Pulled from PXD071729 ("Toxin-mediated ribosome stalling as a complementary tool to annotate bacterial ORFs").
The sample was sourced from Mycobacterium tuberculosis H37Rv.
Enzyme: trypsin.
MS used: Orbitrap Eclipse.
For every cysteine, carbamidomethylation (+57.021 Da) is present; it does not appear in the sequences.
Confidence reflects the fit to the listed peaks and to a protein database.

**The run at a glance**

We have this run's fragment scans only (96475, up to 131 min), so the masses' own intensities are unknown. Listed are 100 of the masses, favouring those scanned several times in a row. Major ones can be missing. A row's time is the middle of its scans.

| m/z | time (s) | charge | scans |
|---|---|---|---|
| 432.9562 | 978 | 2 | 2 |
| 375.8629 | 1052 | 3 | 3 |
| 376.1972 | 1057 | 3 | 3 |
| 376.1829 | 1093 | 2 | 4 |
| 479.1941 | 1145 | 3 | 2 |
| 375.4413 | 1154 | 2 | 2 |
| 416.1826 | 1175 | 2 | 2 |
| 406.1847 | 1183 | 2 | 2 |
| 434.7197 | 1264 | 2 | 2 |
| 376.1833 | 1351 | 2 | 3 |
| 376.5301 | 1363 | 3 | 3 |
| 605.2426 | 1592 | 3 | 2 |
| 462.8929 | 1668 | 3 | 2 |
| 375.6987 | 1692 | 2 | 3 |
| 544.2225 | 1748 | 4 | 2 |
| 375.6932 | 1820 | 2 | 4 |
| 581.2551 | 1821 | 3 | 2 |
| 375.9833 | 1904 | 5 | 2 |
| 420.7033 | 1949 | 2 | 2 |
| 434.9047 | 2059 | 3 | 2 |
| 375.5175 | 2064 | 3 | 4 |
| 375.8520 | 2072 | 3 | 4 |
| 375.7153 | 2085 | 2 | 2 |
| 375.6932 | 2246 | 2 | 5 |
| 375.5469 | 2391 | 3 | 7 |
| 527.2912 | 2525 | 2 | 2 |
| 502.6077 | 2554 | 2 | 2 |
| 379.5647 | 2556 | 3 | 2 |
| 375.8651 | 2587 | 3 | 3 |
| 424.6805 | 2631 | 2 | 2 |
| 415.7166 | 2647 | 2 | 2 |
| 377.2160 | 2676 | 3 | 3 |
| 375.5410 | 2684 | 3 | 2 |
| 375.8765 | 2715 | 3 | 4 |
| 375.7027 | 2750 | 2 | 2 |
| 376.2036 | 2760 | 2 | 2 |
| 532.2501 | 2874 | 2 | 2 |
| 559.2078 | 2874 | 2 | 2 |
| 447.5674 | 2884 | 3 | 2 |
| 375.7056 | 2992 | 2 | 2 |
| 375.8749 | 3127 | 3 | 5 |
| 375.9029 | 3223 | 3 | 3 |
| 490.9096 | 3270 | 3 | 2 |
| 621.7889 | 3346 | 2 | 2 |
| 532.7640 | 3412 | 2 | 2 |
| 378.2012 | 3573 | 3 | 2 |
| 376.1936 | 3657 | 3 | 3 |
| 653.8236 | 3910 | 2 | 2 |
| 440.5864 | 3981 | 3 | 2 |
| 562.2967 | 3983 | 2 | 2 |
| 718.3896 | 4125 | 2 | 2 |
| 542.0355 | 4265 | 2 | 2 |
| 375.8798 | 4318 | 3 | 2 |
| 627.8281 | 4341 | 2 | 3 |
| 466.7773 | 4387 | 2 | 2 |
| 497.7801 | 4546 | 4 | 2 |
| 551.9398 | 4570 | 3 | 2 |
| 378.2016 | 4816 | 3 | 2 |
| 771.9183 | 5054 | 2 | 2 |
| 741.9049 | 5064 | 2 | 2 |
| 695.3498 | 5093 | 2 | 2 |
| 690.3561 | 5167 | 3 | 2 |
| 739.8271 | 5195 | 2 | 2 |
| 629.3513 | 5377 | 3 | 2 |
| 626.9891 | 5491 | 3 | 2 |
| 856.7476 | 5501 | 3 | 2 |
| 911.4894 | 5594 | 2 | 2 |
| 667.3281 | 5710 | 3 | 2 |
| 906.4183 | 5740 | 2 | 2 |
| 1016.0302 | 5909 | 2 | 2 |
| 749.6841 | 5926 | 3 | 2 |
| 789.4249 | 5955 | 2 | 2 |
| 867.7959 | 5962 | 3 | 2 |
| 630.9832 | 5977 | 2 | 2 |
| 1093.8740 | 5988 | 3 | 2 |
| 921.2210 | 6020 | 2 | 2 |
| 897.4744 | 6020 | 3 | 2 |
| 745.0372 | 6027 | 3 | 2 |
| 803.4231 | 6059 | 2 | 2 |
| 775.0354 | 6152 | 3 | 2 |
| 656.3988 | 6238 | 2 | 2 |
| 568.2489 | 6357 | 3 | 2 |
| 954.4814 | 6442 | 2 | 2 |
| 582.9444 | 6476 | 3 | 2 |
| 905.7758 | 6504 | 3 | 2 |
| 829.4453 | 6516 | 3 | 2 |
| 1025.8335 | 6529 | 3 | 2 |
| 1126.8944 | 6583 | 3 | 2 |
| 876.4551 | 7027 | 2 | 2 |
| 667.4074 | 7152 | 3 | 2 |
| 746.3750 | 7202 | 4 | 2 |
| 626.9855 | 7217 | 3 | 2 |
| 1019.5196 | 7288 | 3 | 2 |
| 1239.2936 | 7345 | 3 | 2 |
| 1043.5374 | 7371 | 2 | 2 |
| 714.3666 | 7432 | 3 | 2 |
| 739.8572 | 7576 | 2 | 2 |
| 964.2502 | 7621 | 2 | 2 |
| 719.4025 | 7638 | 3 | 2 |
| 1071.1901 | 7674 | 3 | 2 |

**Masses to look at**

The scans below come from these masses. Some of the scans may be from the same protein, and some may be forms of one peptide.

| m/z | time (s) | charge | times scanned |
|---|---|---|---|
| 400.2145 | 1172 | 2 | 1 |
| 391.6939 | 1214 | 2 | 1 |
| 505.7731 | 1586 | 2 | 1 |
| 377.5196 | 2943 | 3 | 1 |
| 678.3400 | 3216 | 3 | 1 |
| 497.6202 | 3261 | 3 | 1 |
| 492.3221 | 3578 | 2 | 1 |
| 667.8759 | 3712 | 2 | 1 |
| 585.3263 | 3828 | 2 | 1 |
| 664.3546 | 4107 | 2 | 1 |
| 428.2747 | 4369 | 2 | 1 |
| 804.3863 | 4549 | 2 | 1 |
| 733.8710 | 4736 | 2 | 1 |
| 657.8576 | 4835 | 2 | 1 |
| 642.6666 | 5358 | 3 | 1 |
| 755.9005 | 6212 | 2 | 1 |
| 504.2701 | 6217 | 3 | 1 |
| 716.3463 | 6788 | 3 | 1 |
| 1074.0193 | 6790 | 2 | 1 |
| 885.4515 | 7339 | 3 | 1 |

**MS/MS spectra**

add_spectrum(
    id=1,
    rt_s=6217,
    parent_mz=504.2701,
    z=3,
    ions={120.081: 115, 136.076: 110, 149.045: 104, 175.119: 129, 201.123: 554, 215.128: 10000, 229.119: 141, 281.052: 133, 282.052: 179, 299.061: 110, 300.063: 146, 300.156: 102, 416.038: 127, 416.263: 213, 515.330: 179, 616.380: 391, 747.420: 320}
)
Peak labels:
136.076	immonium Y
175.119	y1+
201.123	a2+
229.119	b2+
300.156	b3+
416.263	y3+
515.330	y4+
616.380	y5+
747.420	y6+
Suggested sequence: DLAYTTVMTVLQR
Posterior probability: 99%
Source protein: Transcriptional regulator BlaI (blaI, P9WMJ5)

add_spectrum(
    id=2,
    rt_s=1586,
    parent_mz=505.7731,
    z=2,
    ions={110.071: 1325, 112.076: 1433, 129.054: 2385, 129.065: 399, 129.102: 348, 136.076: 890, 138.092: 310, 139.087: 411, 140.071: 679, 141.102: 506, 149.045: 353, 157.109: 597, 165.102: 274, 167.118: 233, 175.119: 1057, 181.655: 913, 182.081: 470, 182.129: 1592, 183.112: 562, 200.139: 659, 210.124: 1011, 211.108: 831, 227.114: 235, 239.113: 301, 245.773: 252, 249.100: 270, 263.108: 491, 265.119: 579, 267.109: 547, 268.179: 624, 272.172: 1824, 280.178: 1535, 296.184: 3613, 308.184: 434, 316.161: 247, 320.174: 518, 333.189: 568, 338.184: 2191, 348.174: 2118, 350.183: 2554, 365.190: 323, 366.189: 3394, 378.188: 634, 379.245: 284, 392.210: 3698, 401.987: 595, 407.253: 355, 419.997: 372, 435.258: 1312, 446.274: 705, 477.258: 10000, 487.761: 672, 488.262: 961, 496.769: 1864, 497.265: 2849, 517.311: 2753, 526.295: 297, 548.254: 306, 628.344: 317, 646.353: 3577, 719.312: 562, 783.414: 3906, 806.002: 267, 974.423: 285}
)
Peak labels:
110.071	immonium H
157.109	y1-H2O+
175.119	y1+
200.139	a2+
210.124	b2-H2O+
211.108	b2-NH3+
316.161	y3-NH3+
333.189	y3+
365.190	b3+
392.210	y7++
446.274	y4+
496.769	prec-H2O++
497.265	prec-NH3++
517.311	y5+
628.344	y6-H2O+
646.353	y6+
783.414	y7+
Suggested sequence: QVHEALSAR
Posterior probability: 99%
Source protein: Transcriptional regulator BlaI (blaI, P9WMJ5)

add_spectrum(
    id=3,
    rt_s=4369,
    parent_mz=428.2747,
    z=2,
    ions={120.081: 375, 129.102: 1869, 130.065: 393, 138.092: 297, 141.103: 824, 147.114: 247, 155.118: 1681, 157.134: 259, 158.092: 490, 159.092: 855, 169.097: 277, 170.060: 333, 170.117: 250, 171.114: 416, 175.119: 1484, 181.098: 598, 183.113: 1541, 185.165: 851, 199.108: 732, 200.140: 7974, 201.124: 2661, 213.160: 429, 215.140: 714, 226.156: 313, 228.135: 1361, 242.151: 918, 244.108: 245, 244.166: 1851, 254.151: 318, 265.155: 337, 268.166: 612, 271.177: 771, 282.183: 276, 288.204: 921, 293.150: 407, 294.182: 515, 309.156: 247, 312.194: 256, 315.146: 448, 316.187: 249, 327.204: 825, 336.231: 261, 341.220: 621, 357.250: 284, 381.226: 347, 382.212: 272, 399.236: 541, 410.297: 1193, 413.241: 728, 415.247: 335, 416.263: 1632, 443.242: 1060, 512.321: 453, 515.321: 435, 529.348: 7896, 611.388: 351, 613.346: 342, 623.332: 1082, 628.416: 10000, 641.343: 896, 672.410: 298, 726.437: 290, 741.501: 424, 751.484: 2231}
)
Peak labels:
158.092	y1-NH3+
175.119	y1+
185.165	int. LV-CO
200.140	a2+
213.160	int. LV
228.135	b2+
242.151	int. LQ
271.177	y2-NH3+
288.204	y2+
327.204	b3+
341.220	int. VLQ
399.236	y3-NH3+
416.263	y3+
512.321	y4-NH3+
529.348	y4+
611.388	y5-NH3+
628.416	y5+
741.501	y6+
Suggested sequence: NLVLQIR
Posterior probability: 99%
Source protein: Transcriptional regulator BlaI (blaI, P9WMJ5)

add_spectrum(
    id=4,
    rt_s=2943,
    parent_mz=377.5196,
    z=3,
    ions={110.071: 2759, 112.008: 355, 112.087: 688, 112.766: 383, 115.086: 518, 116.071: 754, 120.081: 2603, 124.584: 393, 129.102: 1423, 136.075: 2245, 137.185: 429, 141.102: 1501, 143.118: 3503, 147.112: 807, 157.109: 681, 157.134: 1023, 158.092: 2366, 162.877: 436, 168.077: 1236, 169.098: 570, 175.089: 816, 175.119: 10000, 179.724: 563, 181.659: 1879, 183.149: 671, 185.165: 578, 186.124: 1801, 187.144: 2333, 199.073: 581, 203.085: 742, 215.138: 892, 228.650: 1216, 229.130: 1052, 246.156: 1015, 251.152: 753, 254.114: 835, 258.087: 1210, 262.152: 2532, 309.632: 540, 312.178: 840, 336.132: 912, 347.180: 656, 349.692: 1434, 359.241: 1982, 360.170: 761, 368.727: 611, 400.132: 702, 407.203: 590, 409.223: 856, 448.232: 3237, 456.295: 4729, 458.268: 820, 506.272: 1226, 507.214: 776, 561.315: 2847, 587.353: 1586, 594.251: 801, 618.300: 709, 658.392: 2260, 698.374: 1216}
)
Peak labels:
110.071	immonium H
112.087	immonium R-NH3
143.118	a2+
157.109	y1-H2O+
158.092	y1-NH3+
175.119	y1+
262.152	y2+
349.692	y5++
400.132	int. M(+15.99)DH
407.203	y6++
448.232	y3+
561.315	y4+
698.374	y5+
Suggested sequence: AVM(+15.99)DHLWSR
Posterior probability: 99%
Source protein: Transcriptional regulator BlaI (blaI, P9WMJ5)

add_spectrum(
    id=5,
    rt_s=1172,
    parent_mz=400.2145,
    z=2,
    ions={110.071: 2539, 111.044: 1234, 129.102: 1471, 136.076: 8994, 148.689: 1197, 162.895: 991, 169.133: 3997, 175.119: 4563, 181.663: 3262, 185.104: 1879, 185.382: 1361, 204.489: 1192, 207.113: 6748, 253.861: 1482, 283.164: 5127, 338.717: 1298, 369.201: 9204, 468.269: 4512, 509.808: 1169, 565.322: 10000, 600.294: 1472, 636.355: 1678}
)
Peak labels:
110.071	immonium H
136.076	immonium Y
175.119	y1+
207.113	a2+
283.164	y5++
369.201	y3+
468.269	y4+
565.322	y5+
636.355	y6+
Suggested sequence: YAPVHGR
Posterior probability: 99%
Source protein: Transcriptional regulator BlaI (blaI, P9WMJ5)

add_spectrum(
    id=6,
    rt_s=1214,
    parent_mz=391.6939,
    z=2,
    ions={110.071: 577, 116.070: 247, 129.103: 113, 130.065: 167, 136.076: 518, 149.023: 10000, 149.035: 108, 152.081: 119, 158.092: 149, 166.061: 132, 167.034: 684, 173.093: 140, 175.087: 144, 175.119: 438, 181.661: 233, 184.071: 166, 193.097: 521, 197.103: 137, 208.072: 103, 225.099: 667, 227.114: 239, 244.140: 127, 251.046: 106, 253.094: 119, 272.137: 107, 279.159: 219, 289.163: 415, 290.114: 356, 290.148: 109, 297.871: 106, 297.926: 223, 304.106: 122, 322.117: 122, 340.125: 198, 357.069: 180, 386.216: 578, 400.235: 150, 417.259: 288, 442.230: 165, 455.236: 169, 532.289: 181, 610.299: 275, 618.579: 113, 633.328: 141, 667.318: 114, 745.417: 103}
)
Peak labels:
116.070	y1+
173.093	y2+
227.114	b2-NH3+
244.140	b2+
610.299	b6+
667.318	b7+
Suggested sequence: SRPPGDGP
Posterior probability: 90%
Source protein: DNA-binding transcriptional activator DevR/DosR (devR, P9WMF9)

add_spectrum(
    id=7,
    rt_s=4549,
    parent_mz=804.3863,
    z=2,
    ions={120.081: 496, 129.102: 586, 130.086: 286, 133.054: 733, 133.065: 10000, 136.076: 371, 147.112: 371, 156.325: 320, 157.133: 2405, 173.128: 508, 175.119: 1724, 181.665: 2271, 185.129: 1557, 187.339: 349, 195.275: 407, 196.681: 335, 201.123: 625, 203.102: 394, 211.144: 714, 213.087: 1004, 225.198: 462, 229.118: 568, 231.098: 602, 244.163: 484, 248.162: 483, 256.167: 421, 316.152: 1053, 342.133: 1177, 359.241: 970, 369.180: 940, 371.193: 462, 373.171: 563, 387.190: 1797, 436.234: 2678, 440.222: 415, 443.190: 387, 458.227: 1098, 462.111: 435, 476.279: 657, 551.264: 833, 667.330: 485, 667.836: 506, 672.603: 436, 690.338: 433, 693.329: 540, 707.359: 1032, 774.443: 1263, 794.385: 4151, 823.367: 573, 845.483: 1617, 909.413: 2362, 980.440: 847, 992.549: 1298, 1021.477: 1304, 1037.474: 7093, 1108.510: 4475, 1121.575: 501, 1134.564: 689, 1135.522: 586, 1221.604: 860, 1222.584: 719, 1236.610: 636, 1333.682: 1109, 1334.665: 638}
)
Peak labels:
120.081	immonium F
157.133	a2+
173.128	int. LS-CO
175.119	y1+
185.129	b2+
201.123	int. LS
229.118	int. DL
244.163	a3+
316.152	int. LSD
369.180	b4-H2O+
387.190	b4+
436.234	y3+
551.264	y4+
690.338	y6-NH3+
707.359	y6+
794.385	y7+
909.413	y8+
980.440	y9+
1037.474	y10+
1108.510	y11+
1221.604	y12+
Suggested sequence: ALSDLAGADSGVDFNR
Posterior probability: 99%
Source protein: 5'-methylthioadenosine/S-adenosylhomocysteine nucleosidase (mtnN, P9WJM3)
Likely also present: SSTPDEFAGQIDITK, 2+, precursor 804.89. Ions: y1+ 147.112, y2+ 248.162, y4+ 476.279, y7+ 774.443, y8+ 845.483, y9+ 992.549, y12+ 1333.682

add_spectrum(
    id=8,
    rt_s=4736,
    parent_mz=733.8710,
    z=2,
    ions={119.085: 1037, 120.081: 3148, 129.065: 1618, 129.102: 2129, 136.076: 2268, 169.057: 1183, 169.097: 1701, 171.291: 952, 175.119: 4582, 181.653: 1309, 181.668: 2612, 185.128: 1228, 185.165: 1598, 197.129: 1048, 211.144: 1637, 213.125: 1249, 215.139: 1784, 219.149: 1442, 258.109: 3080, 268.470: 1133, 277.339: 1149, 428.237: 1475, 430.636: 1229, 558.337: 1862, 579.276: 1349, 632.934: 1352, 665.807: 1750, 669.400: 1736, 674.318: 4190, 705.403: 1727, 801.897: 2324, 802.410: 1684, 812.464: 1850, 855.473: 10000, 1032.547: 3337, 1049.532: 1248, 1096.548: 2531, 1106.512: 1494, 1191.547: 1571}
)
Peak labels: nothing assigned
Suggested sequence: no reliable match

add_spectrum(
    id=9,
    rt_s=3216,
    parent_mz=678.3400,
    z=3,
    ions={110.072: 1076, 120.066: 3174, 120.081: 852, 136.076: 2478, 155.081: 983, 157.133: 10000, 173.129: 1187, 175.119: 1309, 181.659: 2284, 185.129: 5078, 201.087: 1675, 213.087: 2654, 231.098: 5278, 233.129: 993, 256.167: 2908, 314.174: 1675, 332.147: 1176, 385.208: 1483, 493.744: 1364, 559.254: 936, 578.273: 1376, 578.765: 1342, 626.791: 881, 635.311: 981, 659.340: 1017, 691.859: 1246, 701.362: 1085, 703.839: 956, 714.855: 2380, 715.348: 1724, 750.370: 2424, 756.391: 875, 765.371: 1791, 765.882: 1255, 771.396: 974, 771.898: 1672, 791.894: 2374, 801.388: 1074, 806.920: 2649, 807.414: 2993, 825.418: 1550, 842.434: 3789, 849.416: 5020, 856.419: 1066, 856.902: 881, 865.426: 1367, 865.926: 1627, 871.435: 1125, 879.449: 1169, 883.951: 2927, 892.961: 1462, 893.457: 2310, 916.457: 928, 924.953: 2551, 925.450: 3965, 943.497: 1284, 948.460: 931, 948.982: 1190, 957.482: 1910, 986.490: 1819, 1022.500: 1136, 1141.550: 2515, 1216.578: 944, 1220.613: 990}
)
Peak labels:
110.072	immonium H
120.066	y1+
157.133	a2+
185.129	b2+
201.087	int. AE
231.098	y2-H2O+
256.167	b3+
314.174	int. LAE
332.147	y3-H2O+
385.208	b4+
703.839	y15++
771.396	b16++
771.898	b16++ isotope
806.920	b17++
842.434	b18++
883.951	b19-H2O++
892.961	b19++
893.457	b19++ isotope
924.953	y19++
925.450	y19++ isotope
948.460	b20-H2O++
948.982	b20-NH3++
957.482	b20++
1141.550	y12+
Suggested sequence: ALAELEAGHGNRPPAGAATET
Posterior probability: 99%
Source protein: Transcriptional regulator BlaI (blaI, P9WMJ5)

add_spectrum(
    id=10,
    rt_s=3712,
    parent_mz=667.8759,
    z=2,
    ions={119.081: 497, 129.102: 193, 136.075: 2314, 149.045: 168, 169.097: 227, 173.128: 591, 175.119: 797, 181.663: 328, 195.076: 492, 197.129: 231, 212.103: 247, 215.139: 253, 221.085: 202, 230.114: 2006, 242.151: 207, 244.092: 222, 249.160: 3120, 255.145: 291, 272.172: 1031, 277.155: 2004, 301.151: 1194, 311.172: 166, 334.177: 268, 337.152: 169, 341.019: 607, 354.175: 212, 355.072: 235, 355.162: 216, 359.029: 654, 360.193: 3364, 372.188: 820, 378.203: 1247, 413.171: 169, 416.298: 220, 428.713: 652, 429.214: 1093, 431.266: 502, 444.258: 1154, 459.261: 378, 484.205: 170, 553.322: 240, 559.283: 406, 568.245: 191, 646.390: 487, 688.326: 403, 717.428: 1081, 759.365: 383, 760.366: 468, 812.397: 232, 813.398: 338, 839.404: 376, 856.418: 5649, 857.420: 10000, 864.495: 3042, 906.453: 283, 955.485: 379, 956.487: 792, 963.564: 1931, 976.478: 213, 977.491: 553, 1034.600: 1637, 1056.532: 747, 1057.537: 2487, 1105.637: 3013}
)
Peak labels:
175.119	y1+
212.103	b2-H2O+
230.114	b2+
242.151	int. AAV
301.151	b3+
354.175	b4-H2O+
355.162	b4-NH3+
372.188	b4+
416.298	y3+
553.322	y10++
646.390	y5+
717.428	y6+
864.495	y7+
963.564	y8+
1034.600	y9+
1105.637	y10+
Suggested sequence: TQAAVFATELKR
Posterior probability: 99%
Source protein: DNA-binding transcriptional activator DevR/DosR (devR, P9WMF9)
Likely also present: YLTVPAEDATPR, 2+, precursor 666.84. Ions: y2+ 272.172, b2+ 277.155, b3+ 378.203, y4+ 444.258, y5+ 559.283, y6+ 688.326, y7+ 759.365, y8+ 856.418, y9+ 955.485, y10+ 1056.532

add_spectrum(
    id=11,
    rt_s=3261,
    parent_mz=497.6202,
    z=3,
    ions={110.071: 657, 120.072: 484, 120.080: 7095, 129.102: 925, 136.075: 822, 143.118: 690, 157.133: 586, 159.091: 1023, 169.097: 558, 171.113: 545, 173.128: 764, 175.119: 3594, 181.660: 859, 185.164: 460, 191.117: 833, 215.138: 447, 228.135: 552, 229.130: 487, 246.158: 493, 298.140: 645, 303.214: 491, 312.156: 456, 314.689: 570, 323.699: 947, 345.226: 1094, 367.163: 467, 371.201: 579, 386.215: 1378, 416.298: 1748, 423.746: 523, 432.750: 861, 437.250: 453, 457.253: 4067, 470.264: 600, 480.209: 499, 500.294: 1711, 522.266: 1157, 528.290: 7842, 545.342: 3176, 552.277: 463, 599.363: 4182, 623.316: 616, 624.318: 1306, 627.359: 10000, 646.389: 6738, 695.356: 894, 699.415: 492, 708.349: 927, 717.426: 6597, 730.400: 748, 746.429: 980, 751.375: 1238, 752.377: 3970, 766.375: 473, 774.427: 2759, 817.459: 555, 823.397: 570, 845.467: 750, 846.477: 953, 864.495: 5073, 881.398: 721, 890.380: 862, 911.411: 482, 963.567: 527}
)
Relative to scan 10, the neutral mass is about 156.10 Da heavier. Shared peaks include that scan's y1+, y3+, y5+, y6+, y7+ and y8+. Shifted by that mass: scan 10's b2+ to 386.215 (b3+ here), b3+ to 457.253 (b4+ here), b4+ to 528.290 (b5+ here).
Peak labels:
120.080	immonium F
143.118	int. AV-CO
171.113	int. AV
175.119	y1+
229.130	b4++
303.214	y2+
323.699	y5++
386.215	b3+
416.298	y3+
423.746	y7-H2O++
432.750	y7++
457.253	b4+
500.294	a5+
528.290	b5+
545.342	y4+
599.363	a6+
627.359	b6+
646.389	y5+
699.415	y6-H2O+
717.426	y6+
746.429	a7+
774.427	b7+
845.467	b8+
846.477	y7-H2O+
864.495	y7+
963.567	y8+
Suggested sequence: RTQAAVFATELKR
Posterior probability: 99%
Source protein: DNA-binding transcriptional activator DevR/DosR (devR, P9WMF9)

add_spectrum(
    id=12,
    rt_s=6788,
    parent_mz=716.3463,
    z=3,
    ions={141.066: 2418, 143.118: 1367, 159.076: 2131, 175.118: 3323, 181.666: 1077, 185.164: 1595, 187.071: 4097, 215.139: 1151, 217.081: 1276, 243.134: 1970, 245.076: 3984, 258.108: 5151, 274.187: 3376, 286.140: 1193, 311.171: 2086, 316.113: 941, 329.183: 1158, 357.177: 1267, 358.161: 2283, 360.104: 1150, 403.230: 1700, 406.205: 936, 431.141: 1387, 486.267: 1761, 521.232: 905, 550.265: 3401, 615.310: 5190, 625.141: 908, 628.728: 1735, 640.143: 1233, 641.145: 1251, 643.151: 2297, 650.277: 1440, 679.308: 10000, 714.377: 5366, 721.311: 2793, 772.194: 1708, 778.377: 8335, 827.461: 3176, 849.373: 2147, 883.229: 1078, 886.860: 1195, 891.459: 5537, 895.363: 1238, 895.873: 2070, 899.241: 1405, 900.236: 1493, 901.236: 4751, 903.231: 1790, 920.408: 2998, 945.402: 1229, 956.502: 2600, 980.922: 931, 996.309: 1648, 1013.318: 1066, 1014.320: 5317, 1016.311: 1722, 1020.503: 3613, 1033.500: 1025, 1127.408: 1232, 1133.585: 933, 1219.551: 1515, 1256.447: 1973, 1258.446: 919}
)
Peak labels:
175.118	y1+
217.081	a2+
245.076	b2+
358.161	b3+
406.205	y4+
521.232	y5+
650.277	y6+
721.311	y7+
849.373	y8+
920.408	y9+
1033.500	y10+
1219.551	y12+
Suggested sequence: DELVAGLMVDALAQAEDSGSR
Posterior probability: 99%
Source protein: Transcriptional regulator BlaI (blaI, P9WMJ5)

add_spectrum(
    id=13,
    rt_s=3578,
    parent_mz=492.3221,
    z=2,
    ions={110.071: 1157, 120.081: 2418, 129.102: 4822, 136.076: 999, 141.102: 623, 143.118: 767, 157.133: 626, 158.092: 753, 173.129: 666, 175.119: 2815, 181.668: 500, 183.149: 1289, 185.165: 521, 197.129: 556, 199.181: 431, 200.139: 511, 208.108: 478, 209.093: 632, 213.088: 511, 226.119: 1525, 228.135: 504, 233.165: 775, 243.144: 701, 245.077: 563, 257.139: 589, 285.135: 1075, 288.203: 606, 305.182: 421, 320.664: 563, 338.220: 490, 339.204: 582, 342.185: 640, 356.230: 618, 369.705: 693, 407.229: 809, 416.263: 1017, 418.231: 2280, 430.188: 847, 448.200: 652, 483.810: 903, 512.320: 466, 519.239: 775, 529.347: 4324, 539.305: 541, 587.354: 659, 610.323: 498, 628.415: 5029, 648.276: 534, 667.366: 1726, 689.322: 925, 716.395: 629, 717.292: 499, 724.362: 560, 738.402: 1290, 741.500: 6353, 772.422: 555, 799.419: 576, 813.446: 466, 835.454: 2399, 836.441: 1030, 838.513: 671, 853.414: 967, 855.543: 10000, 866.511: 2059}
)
Against scan 3, this peptide measures about 128.09 Da heavier. The peaks in common include that scan's y1+, y2+, y3+, y4+, y5+ and y6+. Moved by the same mass: that scan's b2+ to 356.230 (b3+ here).
Peak labels:
158.092	y1-NH3+
175.119	y1+
200.139	int. NL-CO
226.119	b2-NH3+
228.135	int. NL
243.144	b2+
288.203	y2+
338.220	b3-H2O+
339.204	b3-NH3+
356.230	b3+
416.263	y3+
483.810	prec-NH3++
512.320	y4-NH3+
529.347	y4+
628.415	y5+
741.500	y6+
838.513	y7-NH3+
855.543	y7+
Suggested sequence: KNLVLQIR
Posterior probability: 99%
Source protein: Transcriptional regulator BlaI (blaI, P9WMJ5)

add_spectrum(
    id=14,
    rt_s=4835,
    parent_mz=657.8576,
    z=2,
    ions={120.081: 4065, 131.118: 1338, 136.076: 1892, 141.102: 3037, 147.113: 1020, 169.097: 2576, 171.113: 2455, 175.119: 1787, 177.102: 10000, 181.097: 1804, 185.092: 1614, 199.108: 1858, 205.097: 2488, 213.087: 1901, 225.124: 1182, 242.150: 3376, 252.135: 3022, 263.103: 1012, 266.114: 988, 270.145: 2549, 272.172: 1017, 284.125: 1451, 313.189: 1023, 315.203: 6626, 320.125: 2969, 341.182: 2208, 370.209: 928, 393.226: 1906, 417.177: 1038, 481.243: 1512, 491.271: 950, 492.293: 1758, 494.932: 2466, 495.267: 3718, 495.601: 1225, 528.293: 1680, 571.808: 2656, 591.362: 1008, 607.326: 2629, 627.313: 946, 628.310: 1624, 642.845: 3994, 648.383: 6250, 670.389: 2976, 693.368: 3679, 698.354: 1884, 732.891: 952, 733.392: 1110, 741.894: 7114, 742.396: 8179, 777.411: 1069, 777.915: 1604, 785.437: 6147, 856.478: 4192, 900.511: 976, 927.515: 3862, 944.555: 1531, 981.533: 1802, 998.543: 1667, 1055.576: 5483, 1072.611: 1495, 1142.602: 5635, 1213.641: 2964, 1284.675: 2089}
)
Peak labels:
136.076	immonium Y
171.113	b2+
175.119	y1+
491.271	y9++
627.313	b6-H2O+
670.389	y6+
981.533	y9+
Suggested sequence: LGYPVDPAVIDR
Posterior probability: 65%
Source protein: 5'-methylthioadenosine/S-adenosylhomocysteine nucleosidase (mtnN, P9WJM3), if the peptide is right
Likely also present: GFDPAPTAASGAAAHGVAVFR, 3+, precursor 657.33. Ions: b2+ 205.097, b3+ 320.125, b4+ 417.177, y4+ 492.293, y5+ 591.362, y6+ 648.383, y7+ 785.437, y8+ 856.478, y9+ 927.515, y11+ 1055.576, y12+ 1142.602, y13+ 1213.641, y14+ 1284.675

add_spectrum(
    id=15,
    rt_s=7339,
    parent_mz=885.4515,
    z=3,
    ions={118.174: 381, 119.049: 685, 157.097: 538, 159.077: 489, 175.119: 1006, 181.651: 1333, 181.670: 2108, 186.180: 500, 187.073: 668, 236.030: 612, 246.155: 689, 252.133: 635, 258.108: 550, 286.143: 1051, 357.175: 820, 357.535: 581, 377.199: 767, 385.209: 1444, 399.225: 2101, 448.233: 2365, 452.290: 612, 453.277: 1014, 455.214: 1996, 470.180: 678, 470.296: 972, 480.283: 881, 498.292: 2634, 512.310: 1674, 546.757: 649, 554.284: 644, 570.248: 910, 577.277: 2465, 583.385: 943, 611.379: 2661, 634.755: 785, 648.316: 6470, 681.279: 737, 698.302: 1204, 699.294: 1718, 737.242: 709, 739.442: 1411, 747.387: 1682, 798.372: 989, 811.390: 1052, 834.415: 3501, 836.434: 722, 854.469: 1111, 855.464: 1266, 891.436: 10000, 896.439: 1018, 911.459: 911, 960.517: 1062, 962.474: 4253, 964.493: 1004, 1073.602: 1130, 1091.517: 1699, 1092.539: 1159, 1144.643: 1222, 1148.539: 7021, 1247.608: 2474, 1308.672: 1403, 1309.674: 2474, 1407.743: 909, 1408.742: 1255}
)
Peak labels:
157.097	int. VG
159.077	int. AD-CO
175.119	y1+
187.073	int. AD
246.155	y2+
258.108	int. GEA
286.143	int. VGE
357.175	int. LGAD
377.199	y3+
385.209	b4+
399.225	int. DLLG
448.233	y4+
455.214	int. DPEL
470.296	a5+
480.283	b5-H2O+
498.292	b5+
554.284	int. PELDV
577.277	y5+
583.385	a6+
611.379	b6+
648.316	y6+
739.442	b8+
747.387	y7+
834.415	y8+
854.469	b9+
891.436	y9+
962.474	y10+
1091.517	y11+
1148.539	y12+
1247.608	y13+
1308.672	b13+
1407.743	b14+
1408.742	b14+ isotope
Suggested sequence: GLVDLLGADPELDVVGEAGSVAEAMAR
Posterior probability: 99%
Source protein: DNA-binding transcriptional activator DevR/DosR (devR, P9WMF9)

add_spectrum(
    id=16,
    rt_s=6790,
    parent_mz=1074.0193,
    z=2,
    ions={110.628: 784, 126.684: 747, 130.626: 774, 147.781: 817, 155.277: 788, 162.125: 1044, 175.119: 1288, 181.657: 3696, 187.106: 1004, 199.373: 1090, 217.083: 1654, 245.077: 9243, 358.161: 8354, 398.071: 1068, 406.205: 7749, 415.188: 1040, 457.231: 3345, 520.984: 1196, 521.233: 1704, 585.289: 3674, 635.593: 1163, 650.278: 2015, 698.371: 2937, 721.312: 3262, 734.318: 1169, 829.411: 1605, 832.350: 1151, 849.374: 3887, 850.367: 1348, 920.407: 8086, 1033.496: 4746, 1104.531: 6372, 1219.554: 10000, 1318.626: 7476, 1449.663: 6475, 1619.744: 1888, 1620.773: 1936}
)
Same neutral mass as scan 12, at another charge and at about the same time. Recurring here: that scan's y4+, y5+, y6+, y7+, y8+, y9+, y10+ and y12+.
Peak labels:
175.119	y1+
217.083	a2+
245.077	b2+
358.161	b3+
406.205	y4+
457.231	b4+
521.233	y5+
585.289	b6+
650.278	y6+
698.371	b7+
721.312	y7+
829.411	b8+
832.350	y8-NH3+
849.374	y8+
920.407	y9+
1033.496	y10+
1104.531	y11+
1219.554	y12+
1318.626	y13+
1449.663	y14+
Suggested sequence: DELVAGLMVDALAQAEDSGSR
Posterior probability: 99%
Source protein: Transcriptional regulator BlaI (blaI, P9WMJ5)

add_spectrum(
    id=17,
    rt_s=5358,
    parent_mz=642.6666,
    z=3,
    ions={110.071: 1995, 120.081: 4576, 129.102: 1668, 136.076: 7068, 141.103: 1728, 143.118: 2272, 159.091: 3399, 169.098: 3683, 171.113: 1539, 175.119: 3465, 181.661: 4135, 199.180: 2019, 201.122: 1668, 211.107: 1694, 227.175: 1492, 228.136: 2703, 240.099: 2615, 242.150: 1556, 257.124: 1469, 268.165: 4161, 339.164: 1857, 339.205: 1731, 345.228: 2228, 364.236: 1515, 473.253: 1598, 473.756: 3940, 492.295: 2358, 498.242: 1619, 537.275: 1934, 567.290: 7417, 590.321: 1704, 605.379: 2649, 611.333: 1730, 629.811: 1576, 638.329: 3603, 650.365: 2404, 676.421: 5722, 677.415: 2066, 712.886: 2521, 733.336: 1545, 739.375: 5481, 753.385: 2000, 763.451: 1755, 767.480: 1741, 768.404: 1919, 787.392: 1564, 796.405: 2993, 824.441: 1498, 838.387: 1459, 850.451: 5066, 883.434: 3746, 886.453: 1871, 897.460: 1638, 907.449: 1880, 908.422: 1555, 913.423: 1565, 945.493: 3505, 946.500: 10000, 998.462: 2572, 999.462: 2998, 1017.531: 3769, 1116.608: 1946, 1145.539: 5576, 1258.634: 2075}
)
Peak labels:
110.071	immonium H
120.081	immonium F
175.119	y1+
240.099	b2-NH3+
257.124	b2+
339.164	b3-NH3+
498.242	y4+
537.275	b5-H2O+
611.333	y5+
629.811	y11++
650.365	b6-H2O+
739.375	y6+
763.451	b7-H2O+
796.405	y7+
883.434	y8+
998.462	y9+
999.462	y9+ isotope
1145.539	y10+
Suggested sequence: QQVAQILFDSGQLDAHR
Posterior probability: 99%
Source protein: 5'-methylthioadenosine/S-adenosylhomocysteine nucleosidase (mtnN, P9WJM3)

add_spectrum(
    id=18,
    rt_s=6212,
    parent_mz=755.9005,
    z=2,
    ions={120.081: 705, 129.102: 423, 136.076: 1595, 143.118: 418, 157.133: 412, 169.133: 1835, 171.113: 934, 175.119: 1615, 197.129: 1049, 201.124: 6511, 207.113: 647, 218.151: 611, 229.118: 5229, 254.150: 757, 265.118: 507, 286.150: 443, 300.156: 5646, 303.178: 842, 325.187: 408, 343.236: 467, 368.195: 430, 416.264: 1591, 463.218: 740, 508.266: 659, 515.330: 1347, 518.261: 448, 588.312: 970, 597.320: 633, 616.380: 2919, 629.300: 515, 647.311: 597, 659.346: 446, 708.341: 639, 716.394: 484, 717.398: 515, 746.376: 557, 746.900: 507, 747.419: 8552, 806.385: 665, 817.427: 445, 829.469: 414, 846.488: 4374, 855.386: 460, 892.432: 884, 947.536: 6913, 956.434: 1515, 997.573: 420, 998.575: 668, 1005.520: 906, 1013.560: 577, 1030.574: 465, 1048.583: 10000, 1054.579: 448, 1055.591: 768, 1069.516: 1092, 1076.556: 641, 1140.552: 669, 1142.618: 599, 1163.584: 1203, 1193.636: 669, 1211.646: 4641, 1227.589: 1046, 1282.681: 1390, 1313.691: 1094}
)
Same neutral mass as scan 1, at another charge and at about the same time. Recurring here: that scan's b2+, b3+, y1+, y3+, y4+, y5+ and y6+.
Peak labels:
136.076	immonium Y
175.119	y1+
201.124	a2+
229.118	b2+
265.118	int. YT
286.150	y2-NH3+
300.156	b3+
303.178	y2+
416.264	y3+
463.218	b4+
515.330	y4+
597.320	y10-H2O++
616.380	y5+
647.311	b6-H2O+
746.376	b7-H2O+
746.900	prec-H2O++
747.419	y6+
829.469	y7-NH3+
846.488	y7+
947.536	y8+
1030.574	y9-H2O+
1048.583	y9+
1193.636	y10-H2O+
1211.646	y10+
1282.681	y11+
Suggested sequence: DLAYTTVMTVLQR
Posterior probability: 99%
Source protein: Transcriptional regulator BlaI (blaI, P9WMJ5)
Likely also present: VALSALTM(+15.99)AEWFR, 2+, precursor 755.89. Ions: b2+ 171.113, y3+ 508.266, y6+ 855.386, y7+ 956.434, y8+ 1069.516, y9+ 1140.552, y10+ 1227.589

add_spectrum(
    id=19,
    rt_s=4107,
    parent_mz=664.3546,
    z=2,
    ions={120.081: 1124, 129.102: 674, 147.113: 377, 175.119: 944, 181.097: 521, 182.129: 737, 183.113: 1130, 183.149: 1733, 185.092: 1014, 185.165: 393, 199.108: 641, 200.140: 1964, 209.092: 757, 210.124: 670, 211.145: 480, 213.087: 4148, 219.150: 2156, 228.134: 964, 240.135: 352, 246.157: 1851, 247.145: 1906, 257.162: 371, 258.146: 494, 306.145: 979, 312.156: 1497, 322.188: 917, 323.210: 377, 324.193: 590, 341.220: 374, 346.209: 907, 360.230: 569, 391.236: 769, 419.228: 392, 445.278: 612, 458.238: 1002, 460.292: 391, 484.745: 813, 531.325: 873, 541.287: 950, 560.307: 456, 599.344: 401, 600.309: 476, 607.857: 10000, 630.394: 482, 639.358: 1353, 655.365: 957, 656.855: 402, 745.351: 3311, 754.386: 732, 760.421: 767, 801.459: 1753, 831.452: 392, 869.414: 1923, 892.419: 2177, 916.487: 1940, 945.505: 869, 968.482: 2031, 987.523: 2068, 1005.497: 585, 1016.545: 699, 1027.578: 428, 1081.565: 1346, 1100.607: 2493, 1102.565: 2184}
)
Peak labels:
120.081	immonium F
175.119	y1+
219.150	a2+
247.145	b2+
257.162	y2-NH3+
360.230	b3+
484.745	y8++
541.287	y9++
639.358	y5+
754.386	y6+
869.414	y7+
968.482	y8+
1081.565	y9+
Suggested sequence: VFLVDDHEVVR
Posterior probability: 99%
Source protein: DNA-binding transcriptional activator DevR/DosR (devR, P9WMF9)
Likely also present: QVLADGNVAALTR, 2+, precursor 664.37. Ions: b2+ 228.134, b3+ 341.220, y4+ 460.292, y5+ 531.325, y6+ 630.394, y8+ 801.459, y9+ 916.487, y10+ 987.523, y11+ 1100.607

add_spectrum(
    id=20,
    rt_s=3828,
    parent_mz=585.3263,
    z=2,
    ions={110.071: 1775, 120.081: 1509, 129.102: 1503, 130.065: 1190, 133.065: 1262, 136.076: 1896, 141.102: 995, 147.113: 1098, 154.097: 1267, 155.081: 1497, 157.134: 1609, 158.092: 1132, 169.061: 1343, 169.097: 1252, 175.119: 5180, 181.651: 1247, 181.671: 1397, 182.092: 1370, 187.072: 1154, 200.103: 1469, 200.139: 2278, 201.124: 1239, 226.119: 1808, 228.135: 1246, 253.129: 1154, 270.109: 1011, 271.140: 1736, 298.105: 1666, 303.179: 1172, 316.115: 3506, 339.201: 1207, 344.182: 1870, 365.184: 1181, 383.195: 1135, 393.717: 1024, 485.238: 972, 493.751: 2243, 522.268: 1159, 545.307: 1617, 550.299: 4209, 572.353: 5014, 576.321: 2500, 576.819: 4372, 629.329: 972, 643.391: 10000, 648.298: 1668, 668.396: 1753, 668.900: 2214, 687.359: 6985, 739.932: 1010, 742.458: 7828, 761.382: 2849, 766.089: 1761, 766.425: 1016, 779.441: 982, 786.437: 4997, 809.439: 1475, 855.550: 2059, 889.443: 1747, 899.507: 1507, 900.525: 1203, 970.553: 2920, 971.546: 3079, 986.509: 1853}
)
Peak labels:
110.071	immonium H
120.081	immonium F
158.092	y1-NH3+
175.119	y1+
182.092	b2-H2O+
200.103	b2+
253.129	b3-H2O+
271.140	b3+
344.182	y5++
393.717	y6++
550.299	y4+
576.321	prec-H2O++
576.819	prec-NH3++
687.359	y5+
899.507	y7+
970.553	y8+
Suggested sequence: QAALVHFVER
Posterior probability: 99%
Source protein: Transcriptional regulator BlaI (blaI, P9WMJ5)
Likely also present: EGEIVAGVIQR, 2+, precursor 585.83. Ions: b2+ 187.072, y2+ 303.179, b3+ 316.115, y5+ 572.353, y6+ 643.391, y7+ 742.458

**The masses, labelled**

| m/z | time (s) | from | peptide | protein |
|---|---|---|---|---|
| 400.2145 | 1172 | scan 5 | YAPVHGR | blaI |
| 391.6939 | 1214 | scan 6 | SRPPGDGP | devR |
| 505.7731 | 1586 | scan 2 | QVHEALSAR | blaI |
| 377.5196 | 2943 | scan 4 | AVM(+15.99)DHLWSR | blaI |
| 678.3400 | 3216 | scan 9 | ALAELEAGHGNRPPAGAATET | blaI |
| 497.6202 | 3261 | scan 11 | RTQAAVFATELKR | devR |
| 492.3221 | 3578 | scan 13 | KNLVLQIR | blaI |
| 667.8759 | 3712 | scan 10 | TQAAVFATELKR | devR |
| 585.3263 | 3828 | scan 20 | QAALVHFVER | blaI |
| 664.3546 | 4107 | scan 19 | VFLVDDHEVVR | devR |
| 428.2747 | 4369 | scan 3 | NLVLQIR | blaI |
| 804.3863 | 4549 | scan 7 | ALSDLAGADSGVDFNR | mtnN |
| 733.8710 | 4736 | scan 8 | unlabelled | - |
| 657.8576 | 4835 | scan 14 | LGYPVDPAVIDR (uncertain) | mtnN, if the peptide is right |
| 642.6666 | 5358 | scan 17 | QQVAQILFDSGQLDAHR | mtnN |
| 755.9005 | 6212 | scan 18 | DLAYTTVMTVLQR | blaI |
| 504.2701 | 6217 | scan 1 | DLAYTTVMTVLQR | blaI |
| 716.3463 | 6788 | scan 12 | DELVAGLMVDALAQAEDSGSR | blaI |
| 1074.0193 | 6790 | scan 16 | DELVAGLMVDALAQAEDSGSR | blaI |
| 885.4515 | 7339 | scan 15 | GLVDLLGADPELDVVGEAGSVAEAMAR | devR |

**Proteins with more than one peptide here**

- Scans 1, 2, 3, 4, 5, 9, 12, 13, 16, 18 and 20: 9 peptides of Transcriptional regulator BlaI (blaI, P9WMJ5). These scans cover residues 13-21, 29-37, 39-51, 55-62, 69-106 and 118-138 of its 138 residues.
- Scans 6, 10, 11, 15 and 19: 5 peptides of DNA-binding transcriptional activator DevR/DosR (devR, P9WMF9). These scans cover residues 4-14, 16-42 and 197-217 of its 217 residues.
- Scans 7 and 17: 2 peptides of 5'-methylthioadenosine/S-adenosylhomocysteine nucleosidase (mtnN, P9WJM3). These scans cover residues 28-44 and 217-232 of its 255 residues. Scan 14 may belong here too.